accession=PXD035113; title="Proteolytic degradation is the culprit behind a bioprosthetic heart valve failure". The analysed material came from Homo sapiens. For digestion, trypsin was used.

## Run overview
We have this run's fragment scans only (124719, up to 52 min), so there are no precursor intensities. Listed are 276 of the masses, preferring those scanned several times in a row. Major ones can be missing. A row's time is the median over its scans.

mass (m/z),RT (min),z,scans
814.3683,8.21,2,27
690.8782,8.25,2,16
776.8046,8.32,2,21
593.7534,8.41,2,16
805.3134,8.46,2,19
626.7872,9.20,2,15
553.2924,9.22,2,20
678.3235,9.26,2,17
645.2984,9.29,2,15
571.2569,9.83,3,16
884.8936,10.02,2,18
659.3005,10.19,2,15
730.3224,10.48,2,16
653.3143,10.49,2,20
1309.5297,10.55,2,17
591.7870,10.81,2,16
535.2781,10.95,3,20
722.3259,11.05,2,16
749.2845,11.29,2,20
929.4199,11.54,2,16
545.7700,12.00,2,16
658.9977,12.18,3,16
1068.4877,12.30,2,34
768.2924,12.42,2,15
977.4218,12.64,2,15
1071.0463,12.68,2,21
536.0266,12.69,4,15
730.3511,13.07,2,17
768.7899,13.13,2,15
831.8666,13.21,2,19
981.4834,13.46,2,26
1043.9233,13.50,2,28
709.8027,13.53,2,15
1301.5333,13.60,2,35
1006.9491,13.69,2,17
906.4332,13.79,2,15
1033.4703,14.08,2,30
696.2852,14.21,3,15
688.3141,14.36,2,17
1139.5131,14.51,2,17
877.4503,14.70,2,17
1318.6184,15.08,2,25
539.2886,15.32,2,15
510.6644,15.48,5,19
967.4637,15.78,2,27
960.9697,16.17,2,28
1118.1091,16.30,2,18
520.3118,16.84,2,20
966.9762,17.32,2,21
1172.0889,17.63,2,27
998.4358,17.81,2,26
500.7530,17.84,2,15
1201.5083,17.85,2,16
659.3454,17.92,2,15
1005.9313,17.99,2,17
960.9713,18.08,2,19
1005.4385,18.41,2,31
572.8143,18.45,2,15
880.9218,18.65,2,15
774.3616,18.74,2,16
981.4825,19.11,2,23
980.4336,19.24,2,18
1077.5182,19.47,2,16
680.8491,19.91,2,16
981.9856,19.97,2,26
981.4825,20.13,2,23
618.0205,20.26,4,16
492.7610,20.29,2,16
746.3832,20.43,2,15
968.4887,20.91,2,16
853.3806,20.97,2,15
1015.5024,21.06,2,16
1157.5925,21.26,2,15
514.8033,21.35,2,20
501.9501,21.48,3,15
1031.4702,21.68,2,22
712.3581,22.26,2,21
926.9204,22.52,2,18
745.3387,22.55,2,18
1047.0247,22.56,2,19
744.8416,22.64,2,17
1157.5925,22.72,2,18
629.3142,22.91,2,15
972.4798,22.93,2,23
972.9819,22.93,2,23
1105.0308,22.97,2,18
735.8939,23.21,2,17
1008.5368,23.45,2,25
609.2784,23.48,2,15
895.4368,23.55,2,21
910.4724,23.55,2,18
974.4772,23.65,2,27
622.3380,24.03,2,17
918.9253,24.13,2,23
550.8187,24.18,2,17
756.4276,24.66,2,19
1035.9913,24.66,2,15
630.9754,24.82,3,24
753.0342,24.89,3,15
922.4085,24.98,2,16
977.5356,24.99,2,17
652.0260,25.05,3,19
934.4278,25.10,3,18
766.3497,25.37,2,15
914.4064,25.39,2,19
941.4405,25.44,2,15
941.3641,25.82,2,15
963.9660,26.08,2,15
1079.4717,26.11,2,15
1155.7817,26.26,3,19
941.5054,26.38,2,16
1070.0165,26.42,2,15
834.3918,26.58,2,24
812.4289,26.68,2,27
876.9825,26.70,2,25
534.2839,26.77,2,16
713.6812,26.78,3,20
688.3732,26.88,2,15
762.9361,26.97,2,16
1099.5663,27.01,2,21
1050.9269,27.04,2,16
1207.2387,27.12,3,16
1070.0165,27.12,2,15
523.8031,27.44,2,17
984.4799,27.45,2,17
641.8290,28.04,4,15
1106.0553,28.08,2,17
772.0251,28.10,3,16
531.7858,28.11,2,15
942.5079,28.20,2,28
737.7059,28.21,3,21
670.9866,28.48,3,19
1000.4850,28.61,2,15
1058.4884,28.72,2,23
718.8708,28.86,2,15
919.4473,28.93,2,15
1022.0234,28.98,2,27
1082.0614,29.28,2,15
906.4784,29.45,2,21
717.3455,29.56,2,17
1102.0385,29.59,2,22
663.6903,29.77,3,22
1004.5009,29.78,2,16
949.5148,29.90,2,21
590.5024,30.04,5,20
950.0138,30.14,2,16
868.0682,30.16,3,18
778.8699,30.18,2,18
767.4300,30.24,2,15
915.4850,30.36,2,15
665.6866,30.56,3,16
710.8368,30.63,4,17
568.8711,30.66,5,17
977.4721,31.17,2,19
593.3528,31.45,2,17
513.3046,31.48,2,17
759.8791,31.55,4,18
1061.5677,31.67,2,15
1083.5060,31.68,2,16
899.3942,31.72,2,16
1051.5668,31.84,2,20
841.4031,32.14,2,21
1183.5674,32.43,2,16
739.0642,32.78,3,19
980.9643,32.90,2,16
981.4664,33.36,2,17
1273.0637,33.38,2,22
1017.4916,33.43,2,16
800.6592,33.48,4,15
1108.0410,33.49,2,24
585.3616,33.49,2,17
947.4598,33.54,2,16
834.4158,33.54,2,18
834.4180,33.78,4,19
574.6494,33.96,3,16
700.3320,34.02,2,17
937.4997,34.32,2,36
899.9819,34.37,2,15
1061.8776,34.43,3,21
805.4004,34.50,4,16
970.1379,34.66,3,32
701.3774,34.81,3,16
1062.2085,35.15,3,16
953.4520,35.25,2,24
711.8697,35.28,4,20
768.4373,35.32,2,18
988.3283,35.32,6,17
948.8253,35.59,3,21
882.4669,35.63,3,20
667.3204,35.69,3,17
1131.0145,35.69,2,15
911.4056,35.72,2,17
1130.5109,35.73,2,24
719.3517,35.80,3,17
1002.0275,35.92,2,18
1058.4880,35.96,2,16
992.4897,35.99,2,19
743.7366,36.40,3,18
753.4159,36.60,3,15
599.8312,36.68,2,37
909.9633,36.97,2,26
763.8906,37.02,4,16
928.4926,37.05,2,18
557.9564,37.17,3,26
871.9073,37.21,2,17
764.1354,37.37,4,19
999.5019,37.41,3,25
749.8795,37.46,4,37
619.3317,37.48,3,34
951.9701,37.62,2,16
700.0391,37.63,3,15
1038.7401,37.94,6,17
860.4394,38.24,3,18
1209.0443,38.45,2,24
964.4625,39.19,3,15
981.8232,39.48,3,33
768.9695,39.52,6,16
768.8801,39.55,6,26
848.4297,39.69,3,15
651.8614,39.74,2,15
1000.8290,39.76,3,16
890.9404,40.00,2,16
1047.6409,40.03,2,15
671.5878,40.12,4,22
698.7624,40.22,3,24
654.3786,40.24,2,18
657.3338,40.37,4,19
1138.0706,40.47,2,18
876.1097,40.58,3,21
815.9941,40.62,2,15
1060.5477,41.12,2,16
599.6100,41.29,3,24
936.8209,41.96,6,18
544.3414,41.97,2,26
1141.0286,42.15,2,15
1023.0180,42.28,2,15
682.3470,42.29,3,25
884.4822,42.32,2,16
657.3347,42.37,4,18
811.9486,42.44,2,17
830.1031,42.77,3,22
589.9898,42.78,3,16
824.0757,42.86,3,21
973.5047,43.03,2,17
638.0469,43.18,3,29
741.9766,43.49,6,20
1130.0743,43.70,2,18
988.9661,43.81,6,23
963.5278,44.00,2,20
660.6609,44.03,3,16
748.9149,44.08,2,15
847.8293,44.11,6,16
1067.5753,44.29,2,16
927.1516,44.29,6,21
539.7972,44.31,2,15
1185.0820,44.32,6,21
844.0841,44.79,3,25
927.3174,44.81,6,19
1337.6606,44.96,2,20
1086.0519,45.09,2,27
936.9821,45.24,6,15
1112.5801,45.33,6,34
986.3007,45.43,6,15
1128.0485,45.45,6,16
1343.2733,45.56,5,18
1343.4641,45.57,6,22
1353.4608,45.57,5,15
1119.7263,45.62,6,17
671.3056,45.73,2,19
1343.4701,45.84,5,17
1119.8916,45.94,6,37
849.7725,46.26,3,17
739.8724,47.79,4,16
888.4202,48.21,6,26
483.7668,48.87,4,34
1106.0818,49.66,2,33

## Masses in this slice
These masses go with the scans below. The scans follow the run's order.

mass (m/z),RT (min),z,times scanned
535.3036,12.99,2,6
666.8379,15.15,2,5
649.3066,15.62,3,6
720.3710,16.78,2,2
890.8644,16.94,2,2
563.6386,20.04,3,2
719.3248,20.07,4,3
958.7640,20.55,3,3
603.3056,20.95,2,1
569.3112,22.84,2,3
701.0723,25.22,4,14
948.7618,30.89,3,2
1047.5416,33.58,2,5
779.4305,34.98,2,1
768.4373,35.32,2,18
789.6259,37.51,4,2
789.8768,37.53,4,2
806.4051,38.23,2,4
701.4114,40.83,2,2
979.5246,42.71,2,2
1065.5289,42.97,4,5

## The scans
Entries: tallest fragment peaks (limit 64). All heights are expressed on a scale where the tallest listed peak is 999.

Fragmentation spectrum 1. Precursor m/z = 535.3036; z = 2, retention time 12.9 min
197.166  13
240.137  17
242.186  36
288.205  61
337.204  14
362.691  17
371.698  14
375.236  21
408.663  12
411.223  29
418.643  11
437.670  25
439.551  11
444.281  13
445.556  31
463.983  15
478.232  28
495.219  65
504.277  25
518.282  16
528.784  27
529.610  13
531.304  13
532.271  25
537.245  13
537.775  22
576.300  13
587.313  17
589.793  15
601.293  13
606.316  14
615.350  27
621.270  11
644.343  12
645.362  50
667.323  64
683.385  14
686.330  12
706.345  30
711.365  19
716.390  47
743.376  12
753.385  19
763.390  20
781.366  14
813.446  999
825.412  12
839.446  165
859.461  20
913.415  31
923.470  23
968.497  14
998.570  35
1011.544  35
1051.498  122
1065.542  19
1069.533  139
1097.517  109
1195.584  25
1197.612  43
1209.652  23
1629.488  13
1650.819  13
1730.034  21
Ions assigned: 288.205 -> y2 +LR; 532.271 -> y4 +ED; 645.362 -> y5 +L; 716.390 -> y6 +A; 813.446 -> y7 +P; 998.570 -> y8 +K(cam); 240.137 -> b2-NH3; 411.223 -> internal PALE
Potential peptides: {"AK(cam)PALEDLR": "likely", "(cam)-AKPALEDLR": "long shot"}

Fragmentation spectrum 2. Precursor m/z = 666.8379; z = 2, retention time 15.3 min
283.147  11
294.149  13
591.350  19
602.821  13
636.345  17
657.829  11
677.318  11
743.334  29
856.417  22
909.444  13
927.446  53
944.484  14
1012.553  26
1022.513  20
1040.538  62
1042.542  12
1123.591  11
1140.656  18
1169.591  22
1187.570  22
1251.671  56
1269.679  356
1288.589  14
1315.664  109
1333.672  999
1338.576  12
Ions assigned: 1169.591 -> y10; 743.334 -> b6-H2O; 283.147 -> a2; 657.829 -> precursor-H2O 2+
Potential peptides: {"YFYTSVSRPGR": "toss-up"}

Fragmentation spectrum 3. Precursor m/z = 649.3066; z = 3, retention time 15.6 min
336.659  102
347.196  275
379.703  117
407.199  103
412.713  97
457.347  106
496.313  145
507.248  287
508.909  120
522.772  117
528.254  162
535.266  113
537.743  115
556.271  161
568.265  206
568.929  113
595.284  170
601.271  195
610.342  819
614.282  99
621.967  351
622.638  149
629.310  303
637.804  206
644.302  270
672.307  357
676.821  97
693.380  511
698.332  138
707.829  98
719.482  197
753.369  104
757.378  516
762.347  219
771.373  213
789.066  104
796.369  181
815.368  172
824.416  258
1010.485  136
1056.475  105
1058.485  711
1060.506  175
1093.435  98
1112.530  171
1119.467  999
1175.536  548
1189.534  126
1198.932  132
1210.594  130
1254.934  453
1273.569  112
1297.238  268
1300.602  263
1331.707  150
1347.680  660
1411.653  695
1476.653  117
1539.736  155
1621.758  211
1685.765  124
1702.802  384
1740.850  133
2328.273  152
Ions assigned: 610.342 -> y6; 757.378 -> y7 +M(ox); 537.743 -> y10 2+ +GEM; 1175.536 -> y11 +T; 637.804 -> y12 2+ +V; 1411.653 -> y13 +H; 1539.736 -> y14 +Q; 1702.802 -> y15 +Y; 568.265 -> y15 3+; 407.199 -> b4; 672.307 -> b6 +QH; 336.659 -> b6 2+; 771.373 -> b7 +V; 1058.485 -> b10 +TGE; 1189.534 -> b11 +M; 693.380 -> y7-CH4SO; 824.416 -> y8-CH4SO; 1010.485 -> y10-CH4SO; 1056.475 -> y10-H2O; 1210.594 -> y12-CH4SO; 1685.765 -> y15-NH3; 753.369 -> b7-H2O; 528.254 -> internal VYQH
Potential peptides: {"SGVYQHVTGEMM(ox)GGHAIR": "near certain"}

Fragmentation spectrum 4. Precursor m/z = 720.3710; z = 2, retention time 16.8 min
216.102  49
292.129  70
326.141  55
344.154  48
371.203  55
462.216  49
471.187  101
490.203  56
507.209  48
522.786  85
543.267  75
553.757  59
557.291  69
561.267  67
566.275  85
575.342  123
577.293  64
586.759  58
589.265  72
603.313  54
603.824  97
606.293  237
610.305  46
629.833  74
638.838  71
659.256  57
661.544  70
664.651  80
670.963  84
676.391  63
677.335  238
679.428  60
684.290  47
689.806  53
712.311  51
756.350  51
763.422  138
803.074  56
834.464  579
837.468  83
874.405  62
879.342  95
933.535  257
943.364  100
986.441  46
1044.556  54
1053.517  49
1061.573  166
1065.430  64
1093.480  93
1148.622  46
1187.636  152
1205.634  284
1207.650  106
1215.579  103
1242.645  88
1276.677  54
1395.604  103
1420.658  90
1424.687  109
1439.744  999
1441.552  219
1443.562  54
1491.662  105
Ions assigned: 575.342 -> y5; 676.391 -> y6 +T; 763.422 -> y7 +S; 834.464 -> y8 +A; 933.535 -> y9 +V; 1061.573 -> y10 +Q; 1148.622 -> y11 +S; 1205.634 -> y12 +G; 603.313 -> y12 2+; 1276.677 -> y13 +A; 638.838 -> y13 2+; 292.129 -> b3 +YAG; 606.293 -> b6 +SQV; 677.335 -> b7 +A; 1044.556 -> y10-NH3; 522.786 -> y10-NH3 2+; 1187.636 -> y12-H2O; 629.833 -> y13-H2O 2+; 490.203 -> b5-NH3; 589.265 -> b6-NH3; 1439.744 -> precursor
Potential peptides: {"YAGSQVASTSEVLK": "near certain"}

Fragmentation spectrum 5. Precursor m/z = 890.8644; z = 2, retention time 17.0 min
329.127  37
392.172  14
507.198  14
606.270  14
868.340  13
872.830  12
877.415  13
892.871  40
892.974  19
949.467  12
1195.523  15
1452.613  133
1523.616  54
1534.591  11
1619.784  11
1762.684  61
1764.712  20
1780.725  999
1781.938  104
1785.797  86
Ions assigned: 392.172 -> y3 +C(cam)GR; 507.198 -> y4 +D; 606.270 -> y5 +V; 877.415 -> y8 +GTL; 1195.523 -> y11 +SC(cam)A; 1452.613 -> y13 +PC(cam); 1523.616 -> y14 +A; 329.127 -> b3 +C(cam)PA; 1780.725 -> precursor
Potential peptides: {"C(cam)PAPC(cam)SC(cam)AGTLVDC(cam)GR": "very likely"}

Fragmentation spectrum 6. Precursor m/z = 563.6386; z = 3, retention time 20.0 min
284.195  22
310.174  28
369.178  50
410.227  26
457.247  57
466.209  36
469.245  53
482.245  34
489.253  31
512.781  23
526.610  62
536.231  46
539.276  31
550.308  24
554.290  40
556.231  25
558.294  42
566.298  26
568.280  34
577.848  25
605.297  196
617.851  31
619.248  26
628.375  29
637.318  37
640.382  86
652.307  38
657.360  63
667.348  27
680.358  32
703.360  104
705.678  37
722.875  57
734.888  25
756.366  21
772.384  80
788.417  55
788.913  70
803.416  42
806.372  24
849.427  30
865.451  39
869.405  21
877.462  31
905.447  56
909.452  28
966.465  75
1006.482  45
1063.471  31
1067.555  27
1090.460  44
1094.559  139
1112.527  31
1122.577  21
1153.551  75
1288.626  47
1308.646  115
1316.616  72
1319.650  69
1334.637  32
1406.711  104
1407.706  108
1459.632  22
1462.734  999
Ions assigned: 310.174 -> y2 +YK; 457.247 -> y3 +F; 558.294 -> y4 +T; 657.360 -> y5 +V; 772.384 -> y6 +D; 909.452 -> y7 +H; 966.465 -> y8 +G; 1094.559 -> y9 +K; 605.297 -> y10 2+ +D; 1308.646 -> y11 +V; 703.360 -> y12 2+ +P; 1462.734 -> y13 +G; 788.417 -> y14 2+ +L; 284.195 -> b3 +LLG; 539.276 -> y9-NH3 2+; 722.875 -> y13-H2O 2+; 369.178 -> internal GPVD; 788.913 -> y14 2+ isotope
Potential peptides: {"LLGPVDKGHDVTFYK": "near certain"}

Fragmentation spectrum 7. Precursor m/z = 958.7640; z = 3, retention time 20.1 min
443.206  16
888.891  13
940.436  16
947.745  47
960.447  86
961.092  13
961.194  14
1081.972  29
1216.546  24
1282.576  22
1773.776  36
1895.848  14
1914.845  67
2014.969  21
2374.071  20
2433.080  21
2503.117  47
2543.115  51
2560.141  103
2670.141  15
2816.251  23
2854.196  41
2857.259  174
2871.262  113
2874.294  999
Ions assigned: 1216.546 -> y20 2+; 2560.141 -> y21 +Q; 443.206 -> b3 +WQQ; 2543.115 -> y21-NH3; 2670.141 -> y22-H2O; 2874.294 -> precursor
Potential peptides: {"WQQGNVFSC(cam)SVM(ox)HEALH(cam)NHYTQK": "long shot", "WQQGNVFSC(cam)SVM(ox)HEALHNH(cam)YTQK": "long shot", "WQQGNVFSC(cam)SVM(ox)H(cam)EALHNHYTQK": "long shot"}

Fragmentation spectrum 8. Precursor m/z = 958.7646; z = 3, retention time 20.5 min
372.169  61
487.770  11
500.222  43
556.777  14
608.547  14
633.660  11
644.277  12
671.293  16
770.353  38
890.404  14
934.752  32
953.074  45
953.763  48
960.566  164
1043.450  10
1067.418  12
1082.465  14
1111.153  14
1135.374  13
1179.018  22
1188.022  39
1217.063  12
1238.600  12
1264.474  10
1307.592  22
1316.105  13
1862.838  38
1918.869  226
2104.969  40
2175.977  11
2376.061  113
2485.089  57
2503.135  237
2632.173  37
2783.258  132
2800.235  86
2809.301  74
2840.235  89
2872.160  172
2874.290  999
Ions assigned: 2104.969 -> y17; 1188.022 -> y20 2+ +GNV; 2503.135 -> y21 +Q; 1316.105 -> y22 2+ +Q; 372.169 -> b2 +(cam)-WQ; 500.222 -> b3 +Q; 671.293 -> b5 +GN; 770.353 -> b6 +V; 1179.018 -> y20-H2O 2+; 2485.089 -> y21-H2O; 1307.592 -> y22-NH3 2+; 953.074 -> precursor-NH3 3+; 2874.290 -> precursor
Potential peptides: {"(cam)-WQQGNVFSC(cam)SVM(ox)HEALHNHYTQK": "long shot", "(cam)-WQQGNVFSC(cam)SVMHEALHNH(ox)YTQK": "long shot", "(cam)-WQQGNVFSC(cam)SVMHEALH(ox)NHYTQK": "long shot"}

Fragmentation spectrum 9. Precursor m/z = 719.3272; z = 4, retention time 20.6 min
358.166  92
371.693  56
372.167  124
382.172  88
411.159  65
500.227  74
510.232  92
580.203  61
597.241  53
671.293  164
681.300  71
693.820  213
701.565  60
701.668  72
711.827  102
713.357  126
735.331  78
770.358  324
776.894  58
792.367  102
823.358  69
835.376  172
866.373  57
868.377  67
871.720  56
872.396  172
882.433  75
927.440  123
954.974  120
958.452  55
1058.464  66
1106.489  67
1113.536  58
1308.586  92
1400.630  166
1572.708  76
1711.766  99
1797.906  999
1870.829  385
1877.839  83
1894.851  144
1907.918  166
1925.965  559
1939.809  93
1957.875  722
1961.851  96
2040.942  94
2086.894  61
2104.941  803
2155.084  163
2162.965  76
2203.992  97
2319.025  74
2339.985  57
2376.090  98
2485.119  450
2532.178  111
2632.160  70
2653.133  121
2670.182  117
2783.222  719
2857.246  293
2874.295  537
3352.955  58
Ions assigned: 927.440 -> y7; 1870.829 -> y15; 1957.875 -> y16 +S; 2104.941 -> y17 +F; 2203.992 -> y18 +V; 735.331 -> y18 3+; 792.367 -> y20 3+ +GN; 372.167 -> b2 +(cam)-WQ; 500.227 -> b3 +Q; 671.293 -> b5 +GN; 770.358 -> b6 +V; 2040.942 -> y17-CH4SO; 2086.894 -> y17-H2O; 2485.119 -> y21-H2O; 2319.025 -> b19-NH3; 2874.295 -> precursor
Potential peptides: {"(cam)-WQQGNVFSC(cam)SVM(ox)HEALHNHYTQK": "long shot"}

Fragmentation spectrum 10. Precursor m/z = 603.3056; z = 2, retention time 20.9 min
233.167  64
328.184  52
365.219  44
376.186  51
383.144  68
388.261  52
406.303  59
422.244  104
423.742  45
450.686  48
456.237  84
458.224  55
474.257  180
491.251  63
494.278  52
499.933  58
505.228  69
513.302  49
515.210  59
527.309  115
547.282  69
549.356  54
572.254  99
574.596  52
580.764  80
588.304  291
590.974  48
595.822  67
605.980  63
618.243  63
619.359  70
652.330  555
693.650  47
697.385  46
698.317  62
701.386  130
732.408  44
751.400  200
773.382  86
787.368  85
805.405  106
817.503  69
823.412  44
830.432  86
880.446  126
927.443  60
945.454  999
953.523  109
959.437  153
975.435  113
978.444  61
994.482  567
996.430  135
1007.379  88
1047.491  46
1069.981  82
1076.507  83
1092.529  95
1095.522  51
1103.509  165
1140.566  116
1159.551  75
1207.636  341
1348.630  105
Ions assigned: 474.257 -> y4; 588.304 -> y5 +N; 701.386 -> y6 +I; 830.432 -> y7 +E; 945.454 -> y8 +D; 1092.529 -> y9 +F; 376.186 -> b3 +LFD; 505.228 -> b4 +E; 456.237 -> y4-H2O; 927.443 -> y8-H2O; 233.167 -> a2
Potential peptides: {"LFDEINPETK": "near certain"}

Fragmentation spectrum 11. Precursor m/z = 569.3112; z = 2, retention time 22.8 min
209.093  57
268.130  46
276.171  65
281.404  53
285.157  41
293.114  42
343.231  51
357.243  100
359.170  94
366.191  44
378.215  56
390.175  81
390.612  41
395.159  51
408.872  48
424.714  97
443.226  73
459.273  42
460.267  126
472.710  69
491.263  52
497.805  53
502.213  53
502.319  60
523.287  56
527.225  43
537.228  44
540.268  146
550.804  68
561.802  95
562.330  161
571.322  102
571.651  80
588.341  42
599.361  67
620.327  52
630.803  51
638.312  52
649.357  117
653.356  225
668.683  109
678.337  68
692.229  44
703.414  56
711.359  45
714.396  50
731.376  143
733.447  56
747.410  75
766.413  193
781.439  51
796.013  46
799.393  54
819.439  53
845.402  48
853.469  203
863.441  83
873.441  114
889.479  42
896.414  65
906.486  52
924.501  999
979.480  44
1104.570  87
Ions assigned: 540.268 -> y4; 653.356 -> y5 +I; 853.469 -> y7 +SL; 924.501 -> y8 +A; 285.157 -> b3 +NVA; 906.486 -> y8-H2O; 268.130 -> b3-NH3; 873.441 -> b8-NH3
Potential peptides: {"NVASLIYETK": "likely"}

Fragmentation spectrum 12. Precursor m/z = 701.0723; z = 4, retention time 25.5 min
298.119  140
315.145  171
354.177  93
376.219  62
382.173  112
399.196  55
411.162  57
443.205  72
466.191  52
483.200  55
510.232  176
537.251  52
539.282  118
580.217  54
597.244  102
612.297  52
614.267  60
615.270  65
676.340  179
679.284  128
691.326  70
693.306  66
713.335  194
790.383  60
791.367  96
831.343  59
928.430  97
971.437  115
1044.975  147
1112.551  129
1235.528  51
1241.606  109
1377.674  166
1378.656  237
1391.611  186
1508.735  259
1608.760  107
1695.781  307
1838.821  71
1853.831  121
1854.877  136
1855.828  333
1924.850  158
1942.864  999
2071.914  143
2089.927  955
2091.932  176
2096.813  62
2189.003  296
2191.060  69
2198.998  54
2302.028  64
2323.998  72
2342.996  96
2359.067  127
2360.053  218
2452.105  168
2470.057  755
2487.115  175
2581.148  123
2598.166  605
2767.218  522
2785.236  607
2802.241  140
Ions assigned: 376.219 -> y3 +TQK; 539.282 -> y4 +Y; 676.340 -> y5 +H; 790.383 -> y6 +N; 1377.674 -> y11; 971.437 -> y16 2+; 1044.975 -> y17 2+ +F; 2302.028 -> y19 +NV; 2359.067 -> y20 +G; 2487.115 -> y21 +Q; 315.145 -> b2 +WQ; 443.205 -> b3 +Q; 614.267 -> b5 +GN; 713.335 -> b6 +V; 612.297 -> y10-NH3 2+; 1924.850 -> y16-NH3; 2071.914 -> y17-NH3; 2598.166 -> y22-NH3; 298.119 -> b2-NH3; 483.200 -> b4-NH3; 597.244 -> b5-NH3; 399.196 -> internal QGNV; 2360.053 -> y20 isotope
Potential peptides: {"WQQGNVFSC(cam)SVMHEALHNHYTQK": "near certain"}

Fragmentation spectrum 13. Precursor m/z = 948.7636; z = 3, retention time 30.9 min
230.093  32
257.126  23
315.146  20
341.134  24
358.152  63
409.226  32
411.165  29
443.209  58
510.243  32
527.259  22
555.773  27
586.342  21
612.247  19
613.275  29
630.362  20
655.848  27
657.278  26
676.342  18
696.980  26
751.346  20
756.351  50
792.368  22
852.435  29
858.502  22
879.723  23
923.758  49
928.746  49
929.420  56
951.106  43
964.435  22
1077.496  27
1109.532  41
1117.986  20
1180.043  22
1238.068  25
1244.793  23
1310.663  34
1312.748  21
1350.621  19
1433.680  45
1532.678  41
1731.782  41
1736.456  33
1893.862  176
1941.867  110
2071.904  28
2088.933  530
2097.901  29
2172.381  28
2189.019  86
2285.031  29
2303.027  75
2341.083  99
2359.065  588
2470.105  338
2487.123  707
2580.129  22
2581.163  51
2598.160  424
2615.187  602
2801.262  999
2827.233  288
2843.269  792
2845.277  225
Ions assigned: 676.342 -> y5; 1941.867 -> y16; 2088.933 -> y17 +F; 2359.065 -> y20 +GNV; 1180.043 -> y20 2+; 2487.123 -> y21 +Q; 2615.187 -> y22 +Q; 230.093 -> b1 +(carb)-W; 358.152 -> b2 +Q; 657.278 -> b5 +QGN; 756.351 -> b6 +V; 2071.904 -> y17-NH3; 2285.031 -> y19-NH3; 2341.083 -> y20-H2O; 2470.105 -> y21-NH3; 2598.160 -> y22-NH3; 257.126 -> internal QQ
Potential peptides: {"(carb)-WQQGNVFSC(cam)SVMHEALHNHYTQK": "toss-up"}

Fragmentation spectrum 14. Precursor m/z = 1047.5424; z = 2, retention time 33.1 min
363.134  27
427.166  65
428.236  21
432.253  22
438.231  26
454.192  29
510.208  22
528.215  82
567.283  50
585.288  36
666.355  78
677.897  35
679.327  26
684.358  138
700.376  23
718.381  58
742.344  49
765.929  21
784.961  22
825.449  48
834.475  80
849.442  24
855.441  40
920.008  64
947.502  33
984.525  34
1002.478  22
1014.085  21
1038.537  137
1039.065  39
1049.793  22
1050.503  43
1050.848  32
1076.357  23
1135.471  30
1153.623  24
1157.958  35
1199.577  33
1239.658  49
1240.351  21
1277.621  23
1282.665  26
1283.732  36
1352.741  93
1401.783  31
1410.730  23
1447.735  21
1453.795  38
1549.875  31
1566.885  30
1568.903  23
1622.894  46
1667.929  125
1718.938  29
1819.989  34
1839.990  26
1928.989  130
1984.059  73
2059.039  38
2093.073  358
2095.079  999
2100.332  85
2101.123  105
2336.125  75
Ions assigned: 427.166 -> y3 +C(cam)TF; 528.215 -> y4 +T; 742.344 -> y6 +TL; 855.441 -> y7 +L; 1410.730 -> y12; 1622.894 -> y14 +LV; 585.288 -> b6; 684.358 -> b7 +V; 1239.658 -> b12; 1352.741 -> b13 +L; 1453.795 -> b14 +T; 1566.885 -> b15 +L; 1667.929 -> b16 +T; 834.475 -> b16 2+; 1928.989 -> b18 +C(cam)T; 510.208 -> y4-H2O; 454.192 -> b5-H2O; 567.283 -> b6-H2O; 666.355 -> b7-H2O; 718.381 -> b14-H2O 2+; 1549.875 -> b15-NH3; 825.449 -> b16-H2O 2+; 1038.537 -> precursor-H2O 2+; 363.134 -> internal TC(cam)T
Potential peptides: {"ESGPTLVKPTQTLTLTC(cam)TF": "near certain"}

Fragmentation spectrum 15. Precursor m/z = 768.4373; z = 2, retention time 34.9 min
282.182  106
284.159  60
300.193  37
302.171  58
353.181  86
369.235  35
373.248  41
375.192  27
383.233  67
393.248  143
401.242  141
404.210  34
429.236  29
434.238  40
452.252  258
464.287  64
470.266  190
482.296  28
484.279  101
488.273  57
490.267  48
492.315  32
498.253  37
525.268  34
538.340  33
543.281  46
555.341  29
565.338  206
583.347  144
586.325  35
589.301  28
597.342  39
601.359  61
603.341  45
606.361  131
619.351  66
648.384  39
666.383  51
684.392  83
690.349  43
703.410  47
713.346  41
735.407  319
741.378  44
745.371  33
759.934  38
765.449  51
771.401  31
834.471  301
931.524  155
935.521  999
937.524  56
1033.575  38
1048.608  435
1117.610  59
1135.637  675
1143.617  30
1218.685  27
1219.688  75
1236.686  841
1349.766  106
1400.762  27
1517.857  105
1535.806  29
Ions assigned: 393.248 -> y3 +FVK; 492.315 -> y4 +V; 606.361 -> y5 +N; 735.407 -> y6 +E; 834.471 -> y7 +V; 935.521 -> y8 +T; 1048.608 -> y9 +I; 1135.637 -> y10 +S; 1236.686 -> y11 +T; 1349.766 -> y12 +I; 300.193 -> b3 +VSI; 401.242 -> b4 +T; 488.273 -> b5 +S; 601.359 -> b6 +I; 1143.617 -> b11; 1117.610 -> y10-H2O; 1218.685 -> y11-H2O; 666.383 -> y12-H2O 2+; 282.182 -> b3-H2O; 383.233 -> b4-H2O; 470.266 -> b5-H2O; 583.347 -> b6-H2O; 684.392 -> b7-H2O; 373.248 -> a4; 759.934 -> precursor-NH3 2+; 284.159 -> internal SIT-H2O; 302.171 -> internal SIT
Potential peptides: {"VSITSITVENVFVK": "near certain"}

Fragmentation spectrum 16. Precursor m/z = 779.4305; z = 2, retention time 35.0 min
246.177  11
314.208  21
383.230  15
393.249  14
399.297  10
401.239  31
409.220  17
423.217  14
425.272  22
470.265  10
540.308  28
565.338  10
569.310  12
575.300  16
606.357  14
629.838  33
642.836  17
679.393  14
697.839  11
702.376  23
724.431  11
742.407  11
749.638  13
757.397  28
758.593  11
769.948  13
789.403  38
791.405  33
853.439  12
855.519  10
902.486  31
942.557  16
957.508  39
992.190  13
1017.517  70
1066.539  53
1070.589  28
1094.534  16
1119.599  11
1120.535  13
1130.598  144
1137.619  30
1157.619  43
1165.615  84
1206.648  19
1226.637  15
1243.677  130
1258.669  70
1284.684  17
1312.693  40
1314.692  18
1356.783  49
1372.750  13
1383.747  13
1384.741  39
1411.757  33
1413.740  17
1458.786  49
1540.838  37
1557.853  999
Relative to scan 15, this peptide measures about 21.99 Da heavier. Recurring here: scan 15's b4, y3 and y5. Moved by the same mass: that scan's b11 to 1165.615, y6 to 757.397, y8 to 957.508, y9 to 1070.589, y10 to 1157.619.
Ions assigned: 246.177 -> y2 +VK; 393.249 -> y3 +F; 606.357 -> y5 +NV; 757.397 -> y6 +E(na); 957.508 -> y8 +TV; 1070.589 -> y9 +I; 1157.619 -> y10 +S; 1258.669 -> y11 +T; 629.838 -> y11 2+; 1458.786 -> y13 +SI; 401.239 -> b4; 1066.539 -> b10; 1165.615 -> b11 +V; 1312.693 -> b12 +F; 1411.757 -> b13 +V; 383.230 -> b4-H2O; 470.265 -> b5-H2O; 1137.619 -> a11; 1284.684 -> a12; 1383.747 -> a13; 1557.853 -> precursor; 314.208 -> internal ITV
Potential peptides: {"VSITSITVENVFVK with a sodium ion in place of a proton (+21.982 Da) (unlocalised)": "very likely"}

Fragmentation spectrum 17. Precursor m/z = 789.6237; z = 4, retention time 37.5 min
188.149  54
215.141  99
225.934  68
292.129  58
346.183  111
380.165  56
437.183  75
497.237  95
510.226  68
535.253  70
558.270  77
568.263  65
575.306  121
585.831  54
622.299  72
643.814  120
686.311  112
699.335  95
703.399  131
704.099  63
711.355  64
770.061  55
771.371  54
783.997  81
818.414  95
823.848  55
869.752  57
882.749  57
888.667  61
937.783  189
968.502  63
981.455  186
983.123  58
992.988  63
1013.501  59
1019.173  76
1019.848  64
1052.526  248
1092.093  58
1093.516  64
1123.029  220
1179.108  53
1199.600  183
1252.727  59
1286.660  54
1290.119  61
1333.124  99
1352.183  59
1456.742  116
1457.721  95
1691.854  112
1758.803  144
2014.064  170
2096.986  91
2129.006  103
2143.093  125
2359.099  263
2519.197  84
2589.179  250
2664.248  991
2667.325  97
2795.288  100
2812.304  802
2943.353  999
Ions assigned: none made
Potential peptides: none found

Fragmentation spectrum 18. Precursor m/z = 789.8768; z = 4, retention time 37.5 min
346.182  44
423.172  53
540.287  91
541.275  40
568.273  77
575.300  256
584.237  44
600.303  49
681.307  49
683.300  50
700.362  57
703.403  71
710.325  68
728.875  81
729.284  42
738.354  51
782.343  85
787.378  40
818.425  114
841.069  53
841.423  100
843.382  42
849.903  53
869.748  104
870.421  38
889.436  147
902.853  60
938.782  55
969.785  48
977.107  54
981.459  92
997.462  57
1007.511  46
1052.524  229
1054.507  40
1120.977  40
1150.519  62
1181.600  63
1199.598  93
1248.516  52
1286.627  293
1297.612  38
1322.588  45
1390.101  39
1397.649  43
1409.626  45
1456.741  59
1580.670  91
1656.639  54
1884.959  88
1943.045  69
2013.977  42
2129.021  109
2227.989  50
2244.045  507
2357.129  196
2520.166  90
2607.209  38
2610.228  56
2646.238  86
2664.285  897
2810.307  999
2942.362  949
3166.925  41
Ions assigned: 575.300 -> y5; 703.403 -> y6 +K; 818.425 -> y7 +D; 1052.524 -> y9 +YA; 1199.598 -> y10 +F; 600.303 -> y10 2+; 1286.627 -> y11 +S; 700.362 -> y12 2+ +L; 1456.741 -> y13 +G; 728.875 -> y13 2+; 1884.959 -> y16 +KNW; 2013.977 -> y17 +E; 1007.511 -> y17 2+; 2129.021 -> y18 +D; 2244.045 -> y19 +D; 2357.129 -> y20 +L; 2520.166 -> y21 +Y; 2607.209 -> y22 +S; 869.748 -> y22 3+; 2664.285 -> y23 +G; 2942.362 -> y25 +MF; 981.459 -> y25 3+; 346.182 -> b3 +TLM; 1181.600 -> y10-H2O; 870.421 -> y15-NH3 2+; 2646.238 -> y23-H2O; 1397.649 -> y24-NH3 2+; 782.343 -> b7-H2O; 423.172 -> internal MFGS
Potential peptides: {"TLMFGSYLDDEKNWGLSFYADKPETTK": "near certain"}

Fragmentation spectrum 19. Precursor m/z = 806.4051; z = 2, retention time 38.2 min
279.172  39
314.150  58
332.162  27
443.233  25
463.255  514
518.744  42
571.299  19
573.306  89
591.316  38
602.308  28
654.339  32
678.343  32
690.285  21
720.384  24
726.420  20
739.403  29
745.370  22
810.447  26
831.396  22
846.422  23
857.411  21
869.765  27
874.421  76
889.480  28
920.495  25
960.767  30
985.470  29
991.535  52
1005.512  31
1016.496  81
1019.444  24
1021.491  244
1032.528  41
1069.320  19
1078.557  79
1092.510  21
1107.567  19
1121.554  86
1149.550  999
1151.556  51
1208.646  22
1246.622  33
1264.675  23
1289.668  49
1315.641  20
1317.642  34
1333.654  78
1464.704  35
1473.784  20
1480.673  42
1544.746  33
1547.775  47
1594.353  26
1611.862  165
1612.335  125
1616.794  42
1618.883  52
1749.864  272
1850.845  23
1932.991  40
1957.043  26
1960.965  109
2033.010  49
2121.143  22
Ions assigned: 279.172 -> y2 +FL; 463.255 -> y4 +PS; 591.316 -> y5 +Q; 1464.704 -> y12; 874.421 -> b7; 1021.491 -> b8 +F; 1149.550 -> b9 +Q; 1246.622 -> b10 +P; 1333.654 -> b11 +S; 573.306 -> y5-H2O; 720.384 -> y6-H2O; 857.411 -> b7-NH3; 1315.641 -> b11-H2O; 1121.554 -> a9; 314.150 -> internal PSF-H2O; 332.162 -> internal PSF
Potential peptides: {"FRC(cam)PEALFQPSFL": "very likely", "FRC(cam)PEAIFQPSFL": "long shot"}

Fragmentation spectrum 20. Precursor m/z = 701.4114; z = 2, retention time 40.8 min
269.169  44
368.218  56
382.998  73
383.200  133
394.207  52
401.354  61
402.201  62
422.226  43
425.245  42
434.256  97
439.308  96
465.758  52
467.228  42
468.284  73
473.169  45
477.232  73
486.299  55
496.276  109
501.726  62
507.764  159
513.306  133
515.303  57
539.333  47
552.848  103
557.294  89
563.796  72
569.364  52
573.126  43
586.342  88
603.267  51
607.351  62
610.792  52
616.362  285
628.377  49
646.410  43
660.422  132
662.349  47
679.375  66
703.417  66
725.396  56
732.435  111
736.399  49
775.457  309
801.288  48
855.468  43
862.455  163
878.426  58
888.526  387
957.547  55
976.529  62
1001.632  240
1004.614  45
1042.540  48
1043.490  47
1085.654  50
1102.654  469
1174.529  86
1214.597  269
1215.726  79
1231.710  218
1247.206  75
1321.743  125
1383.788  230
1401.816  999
Ions assigned: 434.256 -> y3 +MKR; 660.422 -> y5 +LI; 775.457 -> y6 +D; 888.526 -> y7 +L; 1001.632 -> y8 +L; 1102.654 -> y9 +T; 1231.710 -> y10 +E; 616.362 -> y10 2+; 855.468 -> b8; 1085.654 -> y9-NH3; 607.351 -> y10-H2O 2+; 383.200 -> b4-H2O; 496.276 -> b5-H2O; 1401.816 -> precursor
Potential peptides: {"AVETLLDLIMKR": "near certain"}

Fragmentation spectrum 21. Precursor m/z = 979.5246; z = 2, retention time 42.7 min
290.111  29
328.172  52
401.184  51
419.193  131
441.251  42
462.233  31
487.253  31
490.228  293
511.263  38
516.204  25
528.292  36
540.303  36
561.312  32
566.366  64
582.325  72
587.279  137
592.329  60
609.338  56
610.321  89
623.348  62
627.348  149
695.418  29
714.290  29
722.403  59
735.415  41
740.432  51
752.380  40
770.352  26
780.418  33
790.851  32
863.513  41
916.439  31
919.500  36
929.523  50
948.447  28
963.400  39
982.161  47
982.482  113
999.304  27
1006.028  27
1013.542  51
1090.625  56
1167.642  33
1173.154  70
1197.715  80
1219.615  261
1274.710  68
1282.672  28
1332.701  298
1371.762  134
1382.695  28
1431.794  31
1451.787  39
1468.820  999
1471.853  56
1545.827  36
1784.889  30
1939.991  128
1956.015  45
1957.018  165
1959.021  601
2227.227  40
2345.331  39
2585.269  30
Ions assigned: 1090.625 -> y9; 1274.710 -> y11 +PS; 1371.762 -> y12 +P; 1468.820 -> y13 +P; 419.193 -> b3 +VTW(diox); 490.228 -> b4 +A; 587.279 -> b5 +P; 1451.787 -> y13-NH3; 401.184 -> b3-H2O; 462.233 -> a4
Potential peptides: {"VTW(diox)APPPSIDLTNFLVR": "toss-up"}

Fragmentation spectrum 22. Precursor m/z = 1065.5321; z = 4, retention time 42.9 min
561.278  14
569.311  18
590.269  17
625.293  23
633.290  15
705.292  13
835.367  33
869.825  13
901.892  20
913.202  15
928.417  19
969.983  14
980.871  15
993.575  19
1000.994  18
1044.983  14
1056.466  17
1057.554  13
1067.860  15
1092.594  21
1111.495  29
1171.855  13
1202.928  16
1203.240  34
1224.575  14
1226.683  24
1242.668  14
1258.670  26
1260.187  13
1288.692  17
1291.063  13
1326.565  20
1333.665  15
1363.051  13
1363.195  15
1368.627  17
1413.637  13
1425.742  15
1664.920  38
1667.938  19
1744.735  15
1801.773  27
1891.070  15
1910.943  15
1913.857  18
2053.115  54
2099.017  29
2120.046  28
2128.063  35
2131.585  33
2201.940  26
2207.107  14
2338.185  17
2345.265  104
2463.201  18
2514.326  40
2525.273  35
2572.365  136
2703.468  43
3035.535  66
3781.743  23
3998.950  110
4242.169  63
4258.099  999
Ions assigned: 569.311 -> y10 2+; 2053.115 -> y18; 2345.265 -> y20 +YE; 2572.365 -> y23 +GGI; 3035.535 -> y28; 1202.928 -> y33 3+; 3998.950 -> y36 +NDY; 1333.665 -> y36 3+; 1111.495 -> b9; 1224.575 -> b10 +I; 1744.735 -> b16; 1801.773 -> b17 +G; 835.367 -> b15-H2O 2+
Potential peptides: {"FINDYGTHYITSGSMGGIYEYILVIDKAKM(ox)ESLGITSR": "very likely"}

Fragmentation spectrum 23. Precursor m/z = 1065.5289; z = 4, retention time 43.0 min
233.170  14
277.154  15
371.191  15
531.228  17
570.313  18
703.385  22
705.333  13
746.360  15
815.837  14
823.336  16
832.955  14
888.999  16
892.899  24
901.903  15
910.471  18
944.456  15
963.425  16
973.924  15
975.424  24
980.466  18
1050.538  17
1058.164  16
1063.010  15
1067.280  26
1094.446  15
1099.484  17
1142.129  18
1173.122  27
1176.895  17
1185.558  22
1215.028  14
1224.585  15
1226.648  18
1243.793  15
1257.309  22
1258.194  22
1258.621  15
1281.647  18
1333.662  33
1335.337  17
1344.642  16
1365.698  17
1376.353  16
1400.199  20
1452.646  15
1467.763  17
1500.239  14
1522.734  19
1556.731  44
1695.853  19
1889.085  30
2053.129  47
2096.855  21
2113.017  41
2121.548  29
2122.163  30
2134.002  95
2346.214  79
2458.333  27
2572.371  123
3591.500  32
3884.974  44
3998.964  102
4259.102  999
Same precursor as scan 22 and at about the same time. The peaks in common include scan 22's b10, y18, y23, y36 and y36 3+.
Ions assigned: 888.999 -> y16 2+; 2053.129 -> y18 +YI; 1173.122 -> y20 2+ +YE; 2458.333 -> y21 +I; 1258.194 -> y22 2+ +G; 2572.371 -> y23 +G; 1467.763 -> y27 2+; 1257.309 -> y34 3+; 3884.974 -> y35 +D; 3998.964 -> y36 +N; 1333.662 -> y36 3+; 1224.585 -> b10; 1556.731 -> b14; 1094.446 -> b9-NH3; 1452.646 -> b13-NH3; 892.899 -> b17-NH3 2+; 4259.102 -> precursor
Potential peptides: {"FINDYGTHYITSGSMGGIYEYILVIDKAKM(ox)ESLGITSR": "very likely"}

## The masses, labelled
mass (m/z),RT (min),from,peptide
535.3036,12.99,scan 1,AK(cam)PALEDLR (site uncertain)
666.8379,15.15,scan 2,YFYTSVSRPGR (uncertain)
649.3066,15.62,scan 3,SGVYQHVTGEMM(ox)GGHAIR
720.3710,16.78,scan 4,YAGSQVASTSEVLK
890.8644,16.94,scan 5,C(cam)PAPC(cam)SC(cam)AGTLVDC(cam)GR
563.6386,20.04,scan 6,LLGPVDKGHDVTFYK
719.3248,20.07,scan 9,(cam)-WQQGNVFSC(cam)SVM(ox)HEALHNHYTQK (only a guess)
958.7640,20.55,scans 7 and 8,(cam)-WQQGNVFSC(cam)SVM(ox)HEALHNHYTQK (only a guess)
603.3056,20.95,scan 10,LFDEINPETK
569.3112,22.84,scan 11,NVASLIYETK (uncertain)
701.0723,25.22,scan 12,WQQGNVFSC(cam)SVMHEALHNHYTQK
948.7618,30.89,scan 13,(carb)-WQQGNVFSC(cam)SVMHEALHNHYTQK (only a guess)
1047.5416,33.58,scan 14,ESGPTLVKPTQTLTLTC(cam)TF
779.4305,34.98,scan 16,VSITSITVENVFVK with a sodium ion in place of a proton (+21.982 Da); the site is not settled
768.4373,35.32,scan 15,VSITSITVENVFVK
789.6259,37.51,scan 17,not assigned
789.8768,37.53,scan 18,TLMFGSYLDDEKNWGLSFYADKPETTK
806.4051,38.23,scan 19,FRC(cam)PEALFQPSFL
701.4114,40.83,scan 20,AVETLLDLIMKR
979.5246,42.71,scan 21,VTW(diox)APPPSIDLTNFLVR (only a guess)
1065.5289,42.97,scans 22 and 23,FINDYGTHYITSGSMGGIYEYILVIDKAKM(ox)ESLGITSR